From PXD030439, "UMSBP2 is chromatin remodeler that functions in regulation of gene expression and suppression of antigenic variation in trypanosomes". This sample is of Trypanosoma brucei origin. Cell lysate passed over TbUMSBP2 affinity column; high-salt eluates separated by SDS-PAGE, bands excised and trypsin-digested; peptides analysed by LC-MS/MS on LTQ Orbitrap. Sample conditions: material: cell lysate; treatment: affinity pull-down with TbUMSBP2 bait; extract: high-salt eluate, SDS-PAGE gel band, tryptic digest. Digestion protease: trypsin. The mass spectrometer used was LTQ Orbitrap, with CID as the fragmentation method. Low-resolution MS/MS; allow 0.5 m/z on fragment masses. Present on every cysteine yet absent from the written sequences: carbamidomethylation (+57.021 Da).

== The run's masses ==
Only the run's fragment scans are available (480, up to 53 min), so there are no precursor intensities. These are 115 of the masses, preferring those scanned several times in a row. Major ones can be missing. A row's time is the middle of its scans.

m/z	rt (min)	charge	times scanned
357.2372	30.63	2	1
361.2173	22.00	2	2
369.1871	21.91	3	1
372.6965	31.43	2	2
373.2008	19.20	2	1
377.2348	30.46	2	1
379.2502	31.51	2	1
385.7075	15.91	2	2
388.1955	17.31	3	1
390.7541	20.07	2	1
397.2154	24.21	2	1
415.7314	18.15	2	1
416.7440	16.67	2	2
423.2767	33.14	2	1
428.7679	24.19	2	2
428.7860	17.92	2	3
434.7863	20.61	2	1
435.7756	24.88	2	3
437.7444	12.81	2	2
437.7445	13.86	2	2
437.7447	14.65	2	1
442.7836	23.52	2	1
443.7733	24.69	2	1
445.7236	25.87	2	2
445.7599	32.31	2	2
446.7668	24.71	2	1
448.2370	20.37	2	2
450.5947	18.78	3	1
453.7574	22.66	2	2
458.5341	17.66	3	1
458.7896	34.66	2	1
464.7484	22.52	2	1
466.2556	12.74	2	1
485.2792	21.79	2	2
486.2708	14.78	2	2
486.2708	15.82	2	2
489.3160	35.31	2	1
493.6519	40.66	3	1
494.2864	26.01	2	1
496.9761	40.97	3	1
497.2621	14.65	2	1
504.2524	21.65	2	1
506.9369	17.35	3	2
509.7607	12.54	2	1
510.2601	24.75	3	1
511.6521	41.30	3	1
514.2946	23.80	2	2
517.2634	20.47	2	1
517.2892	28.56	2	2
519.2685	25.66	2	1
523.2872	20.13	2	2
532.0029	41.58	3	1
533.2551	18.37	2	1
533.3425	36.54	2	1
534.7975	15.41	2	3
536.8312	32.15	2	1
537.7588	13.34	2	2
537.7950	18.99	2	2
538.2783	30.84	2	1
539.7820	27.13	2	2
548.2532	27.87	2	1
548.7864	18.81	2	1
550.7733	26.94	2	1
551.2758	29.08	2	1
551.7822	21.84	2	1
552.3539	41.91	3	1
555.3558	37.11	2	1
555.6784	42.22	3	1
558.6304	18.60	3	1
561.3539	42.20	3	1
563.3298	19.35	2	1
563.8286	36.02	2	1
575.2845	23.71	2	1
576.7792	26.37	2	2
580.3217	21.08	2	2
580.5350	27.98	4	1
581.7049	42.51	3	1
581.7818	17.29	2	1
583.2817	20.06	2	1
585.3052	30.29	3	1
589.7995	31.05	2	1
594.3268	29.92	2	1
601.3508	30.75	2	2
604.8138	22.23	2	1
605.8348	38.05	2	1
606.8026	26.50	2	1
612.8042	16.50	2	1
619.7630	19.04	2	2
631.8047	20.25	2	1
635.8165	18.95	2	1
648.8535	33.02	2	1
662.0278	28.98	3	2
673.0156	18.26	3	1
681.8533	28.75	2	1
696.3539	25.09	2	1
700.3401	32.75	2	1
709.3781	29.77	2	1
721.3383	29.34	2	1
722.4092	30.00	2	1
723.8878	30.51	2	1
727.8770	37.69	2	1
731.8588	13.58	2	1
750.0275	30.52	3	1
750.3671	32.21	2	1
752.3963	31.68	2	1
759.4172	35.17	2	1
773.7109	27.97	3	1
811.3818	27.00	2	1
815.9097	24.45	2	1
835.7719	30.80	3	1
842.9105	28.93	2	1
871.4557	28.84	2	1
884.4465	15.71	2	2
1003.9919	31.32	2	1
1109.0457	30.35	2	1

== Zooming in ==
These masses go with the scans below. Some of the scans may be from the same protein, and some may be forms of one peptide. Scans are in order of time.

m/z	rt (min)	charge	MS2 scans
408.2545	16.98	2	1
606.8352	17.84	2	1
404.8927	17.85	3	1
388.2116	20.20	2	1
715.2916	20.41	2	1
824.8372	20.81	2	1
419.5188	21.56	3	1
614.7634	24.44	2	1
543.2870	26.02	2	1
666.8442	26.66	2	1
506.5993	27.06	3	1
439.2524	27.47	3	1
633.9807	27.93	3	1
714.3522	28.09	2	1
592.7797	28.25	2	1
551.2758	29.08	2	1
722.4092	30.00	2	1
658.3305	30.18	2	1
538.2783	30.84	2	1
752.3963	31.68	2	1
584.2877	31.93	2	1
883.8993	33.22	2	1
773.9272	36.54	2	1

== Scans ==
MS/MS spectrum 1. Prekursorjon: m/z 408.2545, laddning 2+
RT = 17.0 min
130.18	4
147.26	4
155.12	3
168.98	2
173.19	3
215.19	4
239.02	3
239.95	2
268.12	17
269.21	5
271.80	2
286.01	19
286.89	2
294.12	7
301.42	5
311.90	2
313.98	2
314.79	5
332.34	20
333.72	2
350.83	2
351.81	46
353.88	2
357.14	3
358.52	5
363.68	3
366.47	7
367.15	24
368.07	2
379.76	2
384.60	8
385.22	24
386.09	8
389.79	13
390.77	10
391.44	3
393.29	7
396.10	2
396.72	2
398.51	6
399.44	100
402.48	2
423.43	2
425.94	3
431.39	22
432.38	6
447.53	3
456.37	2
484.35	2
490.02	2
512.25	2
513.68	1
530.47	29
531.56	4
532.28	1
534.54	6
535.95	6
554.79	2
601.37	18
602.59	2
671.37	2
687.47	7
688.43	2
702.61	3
Rank 1: (ac)-ATAVVGKK, probability 0.98
Fragment ions:
  130.18 y1-NH3
  147.26 y1
  215.19 b2
  268.12 b3-H2O
  286.01 b3
  332.34 y3
  351.81 y7++
  367.15 b4-H2O
  368.07 b4-H2O iso1
  385.22 b4
  386.09 b4 iso1
  399.44 prec-H2O++
  431.39 y4
  432.38 y4 iso1
  530.47 y5
  531.56 y5 iso1
  601.37 y6
  702.61 y7

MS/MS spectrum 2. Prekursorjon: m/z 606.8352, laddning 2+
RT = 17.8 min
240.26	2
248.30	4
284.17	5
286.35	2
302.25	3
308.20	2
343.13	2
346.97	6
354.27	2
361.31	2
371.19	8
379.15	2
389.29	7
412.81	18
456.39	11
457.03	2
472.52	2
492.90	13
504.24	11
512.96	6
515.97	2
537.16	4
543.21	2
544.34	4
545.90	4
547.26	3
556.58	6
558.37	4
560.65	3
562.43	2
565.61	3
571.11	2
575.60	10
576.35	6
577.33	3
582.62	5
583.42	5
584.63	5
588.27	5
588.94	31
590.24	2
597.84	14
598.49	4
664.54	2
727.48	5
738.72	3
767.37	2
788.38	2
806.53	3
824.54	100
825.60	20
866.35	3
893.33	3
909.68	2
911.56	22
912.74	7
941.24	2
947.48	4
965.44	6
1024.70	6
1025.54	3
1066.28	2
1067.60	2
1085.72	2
Rank 1: TSLSPGSHVVTK, probability 0.99
Fragment ions:
  248.30 y2
  284.17 b3-H2O
  302.25 b3
  361.31 a4
  371.19 b4-H2O
  389.29 b4
  412.81 y8++
  456.39 y9++
  512.96 y10++
  583.42 y5
  597.84 prec-H2O++
  727.48 y7
  767.37 b8
  806.53 y8-H2O
  824.54 y8
  825.60 y8 iso1
  911.56 y9
  912.74 y9 iso1
  947.48 b10-H2O
  1024.70 y10
  1025.54 y10 iso1

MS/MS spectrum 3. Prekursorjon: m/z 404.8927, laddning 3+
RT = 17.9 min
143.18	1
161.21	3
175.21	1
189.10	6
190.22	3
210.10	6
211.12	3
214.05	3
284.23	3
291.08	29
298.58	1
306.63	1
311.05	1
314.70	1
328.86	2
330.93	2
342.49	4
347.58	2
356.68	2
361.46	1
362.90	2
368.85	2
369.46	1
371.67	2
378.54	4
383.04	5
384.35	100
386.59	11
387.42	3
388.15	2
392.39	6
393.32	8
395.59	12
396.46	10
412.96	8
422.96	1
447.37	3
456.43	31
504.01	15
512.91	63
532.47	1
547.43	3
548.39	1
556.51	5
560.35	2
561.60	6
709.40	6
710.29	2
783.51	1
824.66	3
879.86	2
The same neutral mass as scan 2, in a different charge state and at about the same time. The peaks in common include that scan's y8++, y9++ and y10++.
Rank 1: TSLSPGSHVVTK, probability 0.98
Fragment ions:
  161.21 a2
  189.10 b2
  284.23 b3-H2O
  342.49 y10+++
  384.35 b8++
  412.96 y8++
  447.37 y9-H2O++
  456.43 y9++
  504.01 y10-H2O++
  512.91 y10++
  547.43 y11-H2O++
  556.51 y11++
  709.40 y7-H2O
  710.29 y7-H2O iso1

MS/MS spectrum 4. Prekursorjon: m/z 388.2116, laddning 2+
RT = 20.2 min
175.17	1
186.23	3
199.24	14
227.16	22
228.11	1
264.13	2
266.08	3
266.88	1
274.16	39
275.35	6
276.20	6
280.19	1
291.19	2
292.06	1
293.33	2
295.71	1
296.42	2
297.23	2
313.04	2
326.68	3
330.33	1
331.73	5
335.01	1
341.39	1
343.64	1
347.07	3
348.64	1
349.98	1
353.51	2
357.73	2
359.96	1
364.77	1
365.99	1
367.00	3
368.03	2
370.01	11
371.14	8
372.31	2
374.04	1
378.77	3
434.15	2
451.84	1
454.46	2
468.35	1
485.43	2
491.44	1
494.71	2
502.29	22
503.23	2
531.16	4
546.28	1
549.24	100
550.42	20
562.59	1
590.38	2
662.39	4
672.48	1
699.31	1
Rank 1: unknown

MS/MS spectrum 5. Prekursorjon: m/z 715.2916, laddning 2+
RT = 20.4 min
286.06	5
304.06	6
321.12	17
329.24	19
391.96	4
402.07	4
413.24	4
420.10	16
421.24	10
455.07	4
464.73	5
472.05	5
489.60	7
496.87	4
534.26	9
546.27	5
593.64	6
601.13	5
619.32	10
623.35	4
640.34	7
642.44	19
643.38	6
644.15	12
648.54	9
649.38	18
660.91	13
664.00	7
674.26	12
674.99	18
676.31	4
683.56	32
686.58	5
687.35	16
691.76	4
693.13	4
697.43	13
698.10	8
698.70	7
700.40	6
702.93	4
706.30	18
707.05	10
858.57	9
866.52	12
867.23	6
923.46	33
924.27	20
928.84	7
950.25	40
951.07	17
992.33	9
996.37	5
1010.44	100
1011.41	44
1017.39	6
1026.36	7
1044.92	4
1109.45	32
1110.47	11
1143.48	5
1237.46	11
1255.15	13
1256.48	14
Rank 1: CCVSGCGDM(ox)VIR, probability 0.99
Fragment ions:
  304.06 b2-NH3
  321.12 b2
  402.07 b3-H2O
  420.10 b3
  534.26 y4
  649.38 y5
  866.52 y7
  923.46 y8
  924.27 y8 iso1
  992.33 y9-H2O
  1010.44 y9
  1011.41 y9 iso1
  1109.45 y10
  1110.47 y10 iso1
  1237.46 b11-H2O

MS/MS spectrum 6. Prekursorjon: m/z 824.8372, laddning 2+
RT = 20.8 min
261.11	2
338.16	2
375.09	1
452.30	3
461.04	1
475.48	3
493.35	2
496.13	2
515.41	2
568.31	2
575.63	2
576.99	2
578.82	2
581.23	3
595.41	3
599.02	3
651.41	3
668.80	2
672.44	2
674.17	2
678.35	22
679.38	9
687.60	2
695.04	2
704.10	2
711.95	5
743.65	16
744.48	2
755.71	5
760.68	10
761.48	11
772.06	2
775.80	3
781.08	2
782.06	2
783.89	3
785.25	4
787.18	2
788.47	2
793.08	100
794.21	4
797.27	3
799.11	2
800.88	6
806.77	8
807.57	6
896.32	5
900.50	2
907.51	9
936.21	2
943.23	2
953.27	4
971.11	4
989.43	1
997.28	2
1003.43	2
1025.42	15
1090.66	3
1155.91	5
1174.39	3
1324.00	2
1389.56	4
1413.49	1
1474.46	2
Rank 1: YPSM(ox)EEAM(ox)PENYR, probability 0.99
Fragment ions:
  261.11 b2
  338.16 y2
  452.30 y3
  581.23 y4
  651.41 y10++
  678.35 y5
  679.38 y5 iso1
  743.65 y12++
  896.32 y7
  943.23 a8
  953.27 b8-H2O
  1025.42 y8

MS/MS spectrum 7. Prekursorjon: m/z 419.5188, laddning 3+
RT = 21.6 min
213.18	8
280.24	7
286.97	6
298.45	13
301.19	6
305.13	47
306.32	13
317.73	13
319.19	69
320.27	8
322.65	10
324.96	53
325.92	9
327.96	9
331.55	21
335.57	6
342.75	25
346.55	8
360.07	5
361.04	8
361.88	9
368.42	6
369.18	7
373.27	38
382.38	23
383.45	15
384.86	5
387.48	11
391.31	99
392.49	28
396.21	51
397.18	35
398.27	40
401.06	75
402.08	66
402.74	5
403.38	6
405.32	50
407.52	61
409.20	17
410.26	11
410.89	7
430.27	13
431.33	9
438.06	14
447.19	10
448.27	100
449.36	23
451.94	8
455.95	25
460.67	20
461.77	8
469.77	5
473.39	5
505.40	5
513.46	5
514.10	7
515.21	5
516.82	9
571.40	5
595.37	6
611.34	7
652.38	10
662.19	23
Rank 1: TEHM(ox)FFEGSR, probability 0.95
Fragment ions:
  213.18 b2-H2O
  298.45 y5++
  301.19 y3-H2O
  319.19 y3
  331.55 b5++
  405.32 b6++
  430.27 y4-H2O
  448.27 y4
  449.36 y4 iso1
  469.77 b7++
  595.37 y5
  662.19 b5

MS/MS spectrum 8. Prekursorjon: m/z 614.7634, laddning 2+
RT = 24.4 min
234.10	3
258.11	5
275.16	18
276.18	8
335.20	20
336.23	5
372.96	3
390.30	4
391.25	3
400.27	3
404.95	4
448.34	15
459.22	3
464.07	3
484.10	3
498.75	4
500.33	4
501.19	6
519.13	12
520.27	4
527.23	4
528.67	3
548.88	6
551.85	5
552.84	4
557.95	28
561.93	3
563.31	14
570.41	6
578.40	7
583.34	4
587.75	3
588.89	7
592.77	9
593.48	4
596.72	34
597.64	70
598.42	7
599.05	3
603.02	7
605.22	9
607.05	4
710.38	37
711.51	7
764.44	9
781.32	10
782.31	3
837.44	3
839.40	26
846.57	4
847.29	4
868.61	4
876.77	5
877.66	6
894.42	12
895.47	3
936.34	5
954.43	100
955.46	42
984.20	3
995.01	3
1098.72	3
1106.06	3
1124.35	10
Rank 1: NCDEFDITSK, probability 0.99
Fragment ions:
  234.10 y2
  258.11 b2-NH3
  275.16 b2
  335.20 y3
  448.34 y4
  501.19 b4-H2O
  519.13 b4
  520.27 b4 iso1
  557.95 y9++
  563.31 y5
  710.38 y6
  711.51 y6 iso1
  781.32 b6
  782.31 b6 iso1
  839.40 y7
  894.42 b7
  895.47 b7 iso1
  954.43 y8
  955.46 y8 iso1

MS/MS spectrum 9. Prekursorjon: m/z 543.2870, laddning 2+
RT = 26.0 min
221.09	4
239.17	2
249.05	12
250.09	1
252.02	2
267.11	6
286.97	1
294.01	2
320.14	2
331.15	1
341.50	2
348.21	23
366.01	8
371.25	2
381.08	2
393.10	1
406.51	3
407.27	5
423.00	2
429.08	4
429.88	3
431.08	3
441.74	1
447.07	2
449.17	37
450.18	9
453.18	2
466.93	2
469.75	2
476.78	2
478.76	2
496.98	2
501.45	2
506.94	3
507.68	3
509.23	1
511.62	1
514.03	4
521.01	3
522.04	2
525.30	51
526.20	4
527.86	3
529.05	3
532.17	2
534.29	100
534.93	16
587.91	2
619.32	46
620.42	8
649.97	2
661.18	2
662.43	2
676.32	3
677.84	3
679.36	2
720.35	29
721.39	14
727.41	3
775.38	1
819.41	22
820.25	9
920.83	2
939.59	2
Rank 1: EHVTPDLFK, probability 0.99
Fragment ions:
  249.05 b2-H2O
  267.11 b2
  294.01 y2
  348.21 b3-H2O
  366.01 b3
  407.27 y3
  449.17 b4-H2O
  450.18 b4-H2O iso1
  478.76 y8++
  534.29 prec-H2O++
  619.32 y5
  620.42 y5 iso1
  720.35 y6
  721.39 y6 iso1
  819.41 y7
  820.25 y7 iso1

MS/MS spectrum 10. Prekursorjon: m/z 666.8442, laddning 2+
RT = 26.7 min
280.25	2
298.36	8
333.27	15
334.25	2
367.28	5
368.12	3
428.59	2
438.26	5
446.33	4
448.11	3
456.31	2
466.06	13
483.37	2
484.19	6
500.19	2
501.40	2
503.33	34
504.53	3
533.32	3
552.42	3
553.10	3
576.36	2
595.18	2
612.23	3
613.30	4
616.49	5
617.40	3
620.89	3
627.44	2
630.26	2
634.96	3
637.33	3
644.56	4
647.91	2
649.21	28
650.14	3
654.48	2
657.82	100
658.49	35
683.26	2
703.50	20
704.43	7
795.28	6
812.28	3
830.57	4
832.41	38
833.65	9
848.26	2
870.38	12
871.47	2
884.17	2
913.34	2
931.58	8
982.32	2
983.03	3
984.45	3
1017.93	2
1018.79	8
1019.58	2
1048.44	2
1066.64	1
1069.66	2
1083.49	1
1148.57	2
Rank 1: QGESVESLGLTGR, probability 0.99
Fragment ions:
  298.36 b3-NH3
  333.27 y3
  446.33 y4
  484.19 b5-NH3
  503.33 y5
  613.30 b6-NH3
  616.49 y6
  657.82 prec-H2O++
  703.50 y7
  704.43 y7 iso1
  830.57 b8
  832.41 y8
  870.38 b9-NH3
  871.47 b9-NH3 iso1
  931.58 y9

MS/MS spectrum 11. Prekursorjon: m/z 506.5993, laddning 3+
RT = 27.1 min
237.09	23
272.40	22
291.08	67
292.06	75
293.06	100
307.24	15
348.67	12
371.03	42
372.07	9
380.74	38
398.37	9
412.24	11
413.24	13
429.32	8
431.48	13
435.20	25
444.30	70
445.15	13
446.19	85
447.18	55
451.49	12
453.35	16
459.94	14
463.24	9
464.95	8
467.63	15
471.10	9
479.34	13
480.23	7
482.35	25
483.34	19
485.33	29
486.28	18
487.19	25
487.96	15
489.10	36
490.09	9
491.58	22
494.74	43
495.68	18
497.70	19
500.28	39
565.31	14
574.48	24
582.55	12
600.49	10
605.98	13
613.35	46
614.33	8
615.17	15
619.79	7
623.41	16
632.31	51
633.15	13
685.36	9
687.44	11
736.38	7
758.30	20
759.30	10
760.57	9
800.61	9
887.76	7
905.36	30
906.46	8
Rank 1: VHYTVGTM(ox)IEVPR, probability 0.99
Fragment ions:
  237.09 b2
  380.74 y6++
  431.48 y7++
  444.30 b8-H2O++
  453.35 b8++
  459.94 y8++
  500.28 y4
  574.48 b10++
  613.35 y5
  614.33 y5 iso1
  758.30 b7
  759.30 b7 iso1
  905.36 b8
  906.46 b8 iso1

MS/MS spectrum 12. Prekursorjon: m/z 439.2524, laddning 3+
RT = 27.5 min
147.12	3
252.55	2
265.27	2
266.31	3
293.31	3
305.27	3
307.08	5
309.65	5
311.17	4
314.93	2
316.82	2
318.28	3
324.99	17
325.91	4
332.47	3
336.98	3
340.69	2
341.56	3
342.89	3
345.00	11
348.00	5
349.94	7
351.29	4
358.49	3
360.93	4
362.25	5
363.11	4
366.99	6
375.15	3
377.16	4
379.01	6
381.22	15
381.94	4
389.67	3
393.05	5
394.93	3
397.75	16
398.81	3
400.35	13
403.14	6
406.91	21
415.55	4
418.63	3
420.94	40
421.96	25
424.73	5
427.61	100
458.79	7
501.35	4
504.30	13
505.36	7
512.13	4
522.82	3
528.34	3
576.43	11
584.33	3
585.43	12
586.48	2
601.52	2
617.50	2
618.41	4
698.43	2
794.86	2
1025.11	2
Rank 1: KASLPSNNPFLK, probability 0.99
Fragment ions:
  147.12 y1
  397.75 b8-H2O++
  400.35 b4
  406.91 b8++
  458.79 y8++
  504.30 y4
  576.43 b11-H2O++
  584.33 b6
  585.43 b11++ or y11-H2O++
  618.41 y5
  698.43 b7

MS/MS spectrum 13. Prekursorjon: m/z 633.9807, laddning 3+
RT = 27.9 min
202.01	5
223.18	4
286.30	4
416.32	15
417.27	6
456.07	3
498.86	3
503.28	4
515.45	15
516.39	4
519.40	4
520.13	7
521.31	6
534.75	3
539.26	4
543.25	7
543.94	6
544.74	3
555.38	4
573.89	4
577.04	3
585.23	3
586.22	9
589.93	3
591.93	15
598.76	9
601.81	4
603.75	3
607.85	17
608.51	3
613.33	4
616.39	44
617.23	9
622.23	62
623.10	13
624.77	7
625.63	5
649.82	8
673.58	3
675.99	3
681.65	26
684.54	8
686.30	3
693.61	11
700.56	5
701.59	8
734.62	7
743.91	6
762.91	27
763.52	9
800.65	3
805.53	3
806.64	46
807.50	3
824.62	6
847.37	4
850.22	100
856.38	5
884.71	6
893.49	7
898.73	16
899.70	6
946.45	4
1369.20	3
Rank 1: NSSSYFEGKAENAVLQR, probability 0.99
Fragment ions:
  202.01 b2
  416.32 y3
  515.45 y4
  516.39 y4 iso1
  539.26 b5
  543.25 y10++
  586.22 y5
  591.93 b11-H2O++
  598.76 y11-H2O++
  607.85 y11++
  681.65 y12++
  686.30 b6
  693.61 b13++
  700.56 y6
  762.91 y13++
  806.64 y14++
  850.22 y15++
  893.49 y16++

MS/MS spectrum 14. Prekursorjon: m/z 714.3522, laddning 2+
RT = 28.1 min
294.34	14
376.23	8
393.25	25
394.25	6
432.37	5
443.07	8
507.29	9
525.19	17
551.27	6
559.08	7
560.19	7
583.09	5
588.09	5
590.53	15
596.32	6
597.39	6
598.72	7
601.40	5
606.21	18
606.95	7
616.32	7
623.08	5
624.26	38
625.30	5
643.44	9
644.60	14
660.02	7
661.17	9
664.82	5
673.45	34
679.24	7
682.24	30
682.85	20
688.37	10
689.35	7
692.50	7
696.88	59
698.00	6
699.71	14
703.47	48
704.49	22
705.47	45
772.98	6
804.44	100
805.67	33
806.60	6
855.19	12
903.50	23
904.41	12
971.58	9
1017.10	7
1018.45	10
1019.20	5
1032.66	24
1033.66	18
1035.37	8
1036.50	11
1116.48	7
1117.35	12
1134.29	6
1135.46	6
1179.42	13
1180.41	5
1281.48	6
Rank 1: M(ox)TM(ox)EVTPNVVFK, probability 0.99
Fragment ions:
  294.34 y2
  376.23 y3-NH3
  393.25 y3
  394.25 y3 iso1
  507.29 b4-H2O
  525.19 b4
  590.53 y10++
  596.32 a5
  606.21 b5-H2O
  624.26 b5
  625.30 b5 iso1
  703.47 y6
  704.49 y6 iso1
  705.47 prec-H2O++
  804.44 y7
  903.50 y8
  904.41 y8 iso1
  1018.45 b9-NH3
  1032.66 y9
  1033.66 y9 iso1
  1035.37 b9
  1116.48 b10-H2O
  1281.48 b11

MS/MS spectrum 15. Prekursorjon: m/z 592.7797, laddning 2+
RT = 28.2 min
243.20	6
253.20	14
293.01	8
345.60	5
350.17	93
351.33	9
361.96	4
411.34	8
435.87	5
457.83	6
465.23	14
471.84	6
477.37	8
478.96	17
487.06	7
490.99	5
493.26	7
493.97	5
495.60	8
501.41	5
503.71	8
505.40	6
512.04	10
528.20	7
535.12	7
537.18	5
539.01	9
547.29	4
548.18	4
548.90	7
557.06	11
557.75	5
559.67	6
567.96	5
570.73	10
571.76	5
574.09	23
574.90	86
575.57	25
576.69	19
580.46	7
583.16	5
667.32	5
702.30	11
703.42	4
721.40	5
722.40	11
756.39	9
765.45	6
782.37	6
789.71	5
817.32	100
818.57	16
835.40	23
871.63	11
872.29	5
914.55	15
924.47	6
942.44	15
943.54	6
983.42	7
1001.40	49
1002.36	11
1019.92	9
Rank 1: ELADKYDPSF, probability 0.99
Fragment ions:
  243.20 b2
  253.20 y2
  350.17 y3
  351.33 y3 iso1
  411.34 b4-H2O
  465.23 y4
  471.84 y8++
  702.30 b6-H2O
  756.39 y6
  817.32 b7-H2O
  835.40 b7
  924.47 y8-H2O
  942.44 y8
  943.54 y8 iso1
  1001.40 b9-H2O
  1002.36 b9-H2O iso1

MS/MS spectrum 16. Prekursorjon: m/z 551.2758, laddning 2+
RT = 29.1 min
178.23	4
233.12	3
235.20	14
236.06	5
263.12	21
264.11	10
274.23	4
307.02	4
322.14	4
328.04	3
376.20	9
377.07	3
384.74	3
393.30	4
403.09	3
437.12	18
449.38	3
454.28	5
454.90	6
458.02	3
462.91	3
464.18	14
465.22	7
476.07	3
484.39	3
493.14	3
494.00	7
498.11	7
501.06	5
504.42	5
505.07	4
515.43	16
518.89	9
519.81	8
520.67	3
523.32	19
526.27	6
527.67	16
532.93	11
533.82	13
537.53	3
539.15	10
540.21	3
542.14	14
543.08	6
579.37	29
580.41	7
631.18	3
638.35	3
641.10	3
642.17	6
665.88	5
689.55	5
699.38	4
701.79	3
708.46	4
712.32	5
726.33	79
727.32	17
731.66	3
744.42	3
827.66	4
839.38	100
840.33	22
Rank 1: VYIFDAAM(ox)R, probability 0.99
Fragment ions:
  235.20 a2
  263.12 b2
  322.14 y2
  376.20 b3
  377.07 b3 iso1
  393.30 y3
  464.18 y4
  523.32 b4
  542.14 prec-H2O++
  579.37 y5
  580.41 y5 iso1
  638.35 b5
  726.33 y6
  727.32 y6 iso1
  839.38 y7
  840.33 y7 iso1

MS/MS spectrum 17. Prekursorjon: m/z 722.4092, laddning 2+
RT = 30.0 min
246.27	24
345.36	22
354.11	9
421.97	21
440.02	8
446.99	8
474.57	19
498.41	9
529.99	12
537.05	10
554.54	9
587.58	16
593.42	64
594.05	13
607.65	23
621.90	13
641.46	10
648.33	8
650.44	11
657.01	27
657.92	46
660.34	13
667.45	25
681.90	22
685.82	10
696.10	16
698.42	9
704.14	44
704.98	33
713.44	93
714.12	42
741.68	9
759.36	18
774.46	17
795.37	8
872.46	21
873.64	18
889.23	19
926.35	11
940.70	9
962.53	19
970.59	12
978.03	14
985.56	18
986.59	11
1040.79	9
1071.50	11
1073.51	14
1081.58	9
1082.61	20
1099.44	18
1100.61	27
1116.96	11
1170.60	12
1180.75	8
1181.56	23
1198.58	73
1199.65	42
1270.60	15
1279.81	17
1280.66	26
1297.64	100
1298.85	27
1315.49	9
Rank 1: EELSLIREEVVK, probability 0.99
Fragment ions:
  246.27 y2
  345.36 y3
  354.11 b3-H2O
  537.05 y9++
  593.42 y10++
  657.92 y11++
  667.45 b6-H2O
  713.44 prec-H2O++
  759.36 y6
  872.46 y7
  970.59 b8
  985.56 y8
  986.59 y8 iso1
  1081.58 b9-H2O
  1082.61 b9-NH3
  1099.44 b9
  1180.75 b10-H2O
  1181.56 b10-NH3
  1198.58 b10
  1199.65 b10 iso1
  1279.81 b11-H2O
  1280.66 b11-NH3
  1297.64 b11

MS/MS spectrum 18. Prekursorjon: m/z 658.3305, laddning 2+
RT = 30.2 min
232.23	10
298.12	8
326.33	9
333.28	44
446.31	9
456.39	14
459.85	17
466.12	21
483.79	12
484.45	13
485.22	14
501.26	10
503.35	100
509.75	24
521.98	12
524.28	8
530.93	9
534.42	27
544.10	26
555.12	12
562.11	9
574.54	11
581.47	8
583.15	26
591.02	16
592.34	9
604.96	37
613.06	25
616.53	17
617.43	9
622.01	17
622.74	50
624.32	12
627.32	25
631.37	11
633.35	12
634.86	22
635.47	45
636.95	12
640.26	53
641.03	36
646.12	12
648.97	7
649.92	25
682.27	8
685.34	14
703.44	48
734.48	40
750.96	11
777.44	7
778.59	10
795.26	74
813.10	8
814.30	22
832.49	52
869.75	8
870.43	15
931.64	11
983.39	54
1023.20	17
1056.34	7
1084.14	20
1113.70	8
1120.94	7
Against scan 10, the neutral mass is about 17.03 Da lighter. Shared peaks include that scan's y3, y4, y5, y6, y7, y8 and y9.
Rank 1: (pyro)-QGESVESLGLTGR, probability 0.99
Fragment ions:
  232.23 y2
  298.12 b3
  333.28 y3
  446.31 y4
  466.12 b5-H2O or y9++
  484.45 b5
  485.22 y5-H2O
  503.35 y5
  574.54 y11++
  616.53 y6
  682.27 b7-H2O
  703.44 y7
  832.49 y8
  870.43 b9
  931.64 y9
  983.39 b10

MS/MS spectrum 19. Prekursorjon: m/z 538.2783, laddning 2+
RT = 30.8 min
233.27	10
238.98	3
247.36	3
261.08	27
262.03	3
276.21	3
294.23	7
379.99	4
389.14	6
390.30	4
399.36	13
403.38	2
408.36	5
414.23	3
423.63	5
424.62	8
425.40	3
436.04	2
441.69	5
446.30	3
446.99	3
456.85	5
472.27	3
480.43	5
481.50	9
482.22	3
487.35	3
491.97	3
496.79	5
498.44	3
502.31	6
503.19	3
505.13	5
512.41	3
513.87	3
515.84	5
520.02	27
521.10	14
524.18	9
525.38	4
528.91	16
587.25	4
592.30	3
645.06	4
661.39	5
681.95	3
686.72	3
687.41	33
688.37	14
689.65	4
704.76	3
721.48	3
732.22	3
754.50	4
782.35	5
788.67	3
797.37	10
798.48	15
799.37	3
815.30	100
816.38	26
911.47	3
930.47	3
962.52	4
Rank 1: LFQYTEFK, probability 0.99
Fragment ions:
  261.08 b2
  294.23 y2
  389.14 b3
  399.36 y6-H2O++
  481.50 y7++
  524.18 y4
  687.41 y5
  688.37 y5 iso1
  782.35 b6
  797.37 y6-H2O
  815.30 y6
  816.38 y6 iso1

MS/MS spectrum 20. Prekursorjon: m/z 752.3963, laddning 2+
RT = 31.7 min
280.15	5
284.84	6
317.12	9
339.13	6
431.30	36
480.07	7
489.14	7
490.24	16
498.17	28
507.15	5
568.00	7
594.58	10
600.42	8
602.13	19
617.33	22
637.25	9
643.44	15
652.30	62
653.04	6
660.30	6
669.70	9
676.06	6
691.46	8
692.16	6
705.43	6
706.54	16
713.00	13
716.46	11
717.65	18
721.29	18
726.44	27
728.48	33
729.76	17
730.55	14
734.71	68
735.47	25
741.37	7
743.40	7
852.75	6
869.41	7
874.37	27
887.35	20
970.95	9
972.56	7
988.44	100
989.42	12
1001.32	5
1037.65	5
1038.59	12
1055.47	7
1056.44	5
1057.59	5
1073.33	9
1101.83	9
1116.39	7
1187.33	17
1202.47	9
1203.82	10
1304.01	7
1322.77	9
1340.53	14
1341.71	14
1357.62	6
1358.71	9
Rank 1: SITTLNEQWNGLK, probability 0.99
Fragment ions:
  317.12 y3
  431.30 y4
  498.17 b5-H2O
  617.33 y5
  643.44 y11-H2O++
  652.30 y11++
  741.37 b7-H2O
  743.40 prec-H2O++
  869.41 b8-H2O
  874.37 y7
  887.35 b8
  988.44 y8
  989.42 y8 iso1
  1055.47 b9-H2O
  1073.33 b9
  1202.47 y10
  1340.53 b12-NH3
  1341.71 b12-NH3 iso1
  1357.62 b12

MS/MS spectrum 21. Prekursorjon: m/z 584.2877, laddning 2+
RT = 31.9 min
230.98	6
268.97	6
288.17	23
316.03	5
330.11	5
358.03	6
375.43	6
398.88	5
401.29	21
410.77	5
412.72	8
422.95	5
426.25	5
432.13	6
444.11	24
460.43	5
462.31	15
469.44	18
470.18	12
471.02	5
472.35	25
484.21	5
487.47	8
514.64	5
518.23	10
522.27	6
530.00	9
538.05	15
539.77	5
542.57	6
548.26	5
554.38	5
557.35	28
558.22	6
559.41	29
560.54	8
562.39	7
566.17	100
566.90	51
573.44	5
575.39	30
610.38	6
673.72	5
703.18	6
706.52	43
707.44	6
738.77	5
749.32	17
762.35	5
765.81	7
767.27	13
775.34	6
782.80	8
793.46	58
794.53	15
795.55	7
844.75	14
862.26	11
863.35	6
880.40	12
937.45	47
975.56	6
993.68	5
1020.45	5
Rank 1: DDGSSFSAILR, probability 0.99
Fragment ions:
  230.98 b2
  288.17 y2 or b3
  401.29 y3
  444.11 b5-H2O
  462.31 b5
  469.44 y9++
  472.35 y4
  559.41 y5
  560.54 y5 iso1
  575.39 prec-H2O++
  706.52 y6
  707.44 y6 iso1
  749.32 b8-H2O
  767.27 b8
  793.46 y7
  794.53 y7 iso1
  880.40 b9
  937.45 y9

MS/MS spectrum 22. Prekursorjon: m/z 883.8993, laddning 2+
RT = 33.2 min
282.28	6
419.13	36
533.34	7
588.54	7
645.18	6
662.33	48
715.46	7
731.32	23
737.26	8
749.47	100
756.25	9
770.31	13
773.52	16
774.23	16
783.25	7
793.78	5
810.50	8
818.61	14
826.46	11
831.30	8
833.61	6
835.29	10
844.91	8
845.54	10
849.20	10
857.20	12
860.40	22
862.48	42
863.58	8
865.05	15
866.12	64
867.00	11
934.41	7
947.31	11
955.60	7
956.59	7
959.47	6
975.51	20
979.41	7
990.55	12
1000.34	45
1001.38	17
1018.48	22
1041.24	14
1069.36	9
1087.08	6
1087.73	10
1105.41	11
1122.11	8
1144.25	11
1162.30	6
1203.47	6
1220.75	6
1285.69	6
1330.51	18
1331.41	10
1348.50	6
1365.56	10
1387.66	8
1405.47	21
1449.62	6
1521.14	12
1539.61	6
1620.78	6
Rank 1: unknown

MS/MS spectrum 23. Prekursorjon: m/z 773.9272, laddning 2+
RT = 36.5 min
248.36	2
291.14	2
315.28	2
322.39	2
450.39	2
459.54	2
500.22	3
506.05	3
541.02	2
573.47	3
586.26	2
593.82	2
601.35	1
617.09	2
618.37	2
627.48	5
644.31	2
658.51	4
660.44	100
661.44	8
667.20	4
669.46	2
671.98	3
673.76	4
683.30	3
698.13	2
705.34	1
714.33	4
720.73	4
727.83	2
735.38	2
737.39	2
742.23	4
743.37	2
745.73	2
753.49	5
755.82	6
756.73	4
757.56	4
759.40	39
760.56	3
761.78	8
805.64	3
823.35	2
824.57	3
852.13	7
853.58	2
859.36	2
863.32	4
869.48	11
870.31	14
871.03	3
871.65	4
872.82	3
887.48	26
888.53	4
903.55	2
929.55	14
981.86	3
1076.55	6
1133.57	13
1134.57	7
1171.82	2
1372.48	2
Rank 1: SNLVGM(ox)GIVPLQFR, probability 0.99
Fragment ions:
  618.37 b6
  660.44 y5
  661.44 y5 iso1
  759.40 y6
  760.56 y6 iso1
  869.48 b9-H2O
  870.31 b9-NH3
  887.48 b9
  888.53 b9 iso1
  929.55 y8
  1076.55 y9
  1133.57 y10
  1134.57 y10 iso1

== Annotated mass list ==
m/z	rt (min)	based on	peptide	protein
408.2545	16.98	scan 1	(ac)-ATAVVGKK	Tb05.28F8.150
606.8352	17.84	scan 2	TSLSPGSHVVTK	Aconitate hydratase (Q388J9)
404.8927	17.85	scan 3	TSLSPGSHVVTK	Aconitate hydratase (Q388J9)
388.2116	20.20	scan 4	no label	-
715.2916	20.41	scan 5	CCVSGCGDM(ox)VIR	Pyruvate, phosphate dikinase (Q385E1)
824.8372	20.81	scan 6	YPSM(ox)EEAM(ox)PENYR	Pyruvate, phosphate dikinase (Q385E1)
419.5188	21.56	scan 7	TEHM(ox)FFEGSR	Pyruvate, phosphate dikinase (Q385E1)
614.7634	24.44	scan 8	NCDEFDITSK	Aconitate hydratase (Q388J9)
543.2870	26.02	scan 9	EHVTPDLFK	Aconitate hydratase (Q388J9)
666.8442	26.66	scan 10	QGESVESLGLTGR	Aconitate hydratase (Q388J9)
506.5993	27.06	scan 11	VHYTVGTM(ox)IEVPR	Pyruvate, phosphate dikinase (Q385E1)
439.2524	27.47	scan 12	KASLPSNNPFLK	Aconitate hydratase (Q388J9)
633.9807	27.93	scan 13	NSSSYFEGKAENAVLQR	Tb05.28F8.150
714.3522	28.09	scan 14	M(ox)TM(ox)EVTPNVVFK	Aconitate hydratase (Q388J9)
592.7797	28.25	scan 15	ELADKYDPSF	Tb05.28F8.150
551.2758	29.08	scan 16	VYIFDAAM(ox)R	Aconitate hydratase (Q388J9)
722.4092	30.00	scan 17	EELSLIREEVVK	Pyruvate, phosphate dikinase (Q385E1)
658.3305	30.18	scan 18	(pyro)-QGESVESLGLTGR	Aconitate hydratase (Q388J9)
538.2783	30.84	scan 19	LFQYTEFK	Tb05.28F8.150
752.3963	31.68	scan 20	SITTLNEQWNGLK	Aconitate hydratase (Q388J9)
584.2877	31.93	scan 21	DDGSSFSAILR	Aconitate hydratase (Q388J9)
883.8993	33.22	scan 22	no label	-
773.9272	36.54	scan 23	SNLVGM(ox)GIVPLQFR	Aconitate hydratase (Q388J9)

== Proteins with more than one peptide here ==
- Scans 1, 13, 15 and 19: 4 peptides of threonine--tRNA ligase (Tb05.28F8.150, Q57W54). These scans cover residues 2-9, 197-204, 249-265 and 790-799 of its 799 residues.
- Scans 2, 3, 8, 9, 10, 12, 14, 16, 18, 20, 21 and 23: 10 peptides of Aconitate hydratase (Tb10.61.2880, Q388J9). These scans cover residues 9-20, 61-70, 478-489, 606-614, 619-631, 655-666, 755-763, 811-837 and 859-869 of its 897 residues.
- Scans 5, 6, 7, 11 and 17: 5 peptides of Pyruvate, phosphate dikinase (Tb11.02.4150, Q385E1). These scans cover residues 319-331, 494-505, 588-597, 737-748 and 761-773 of its 913 residues.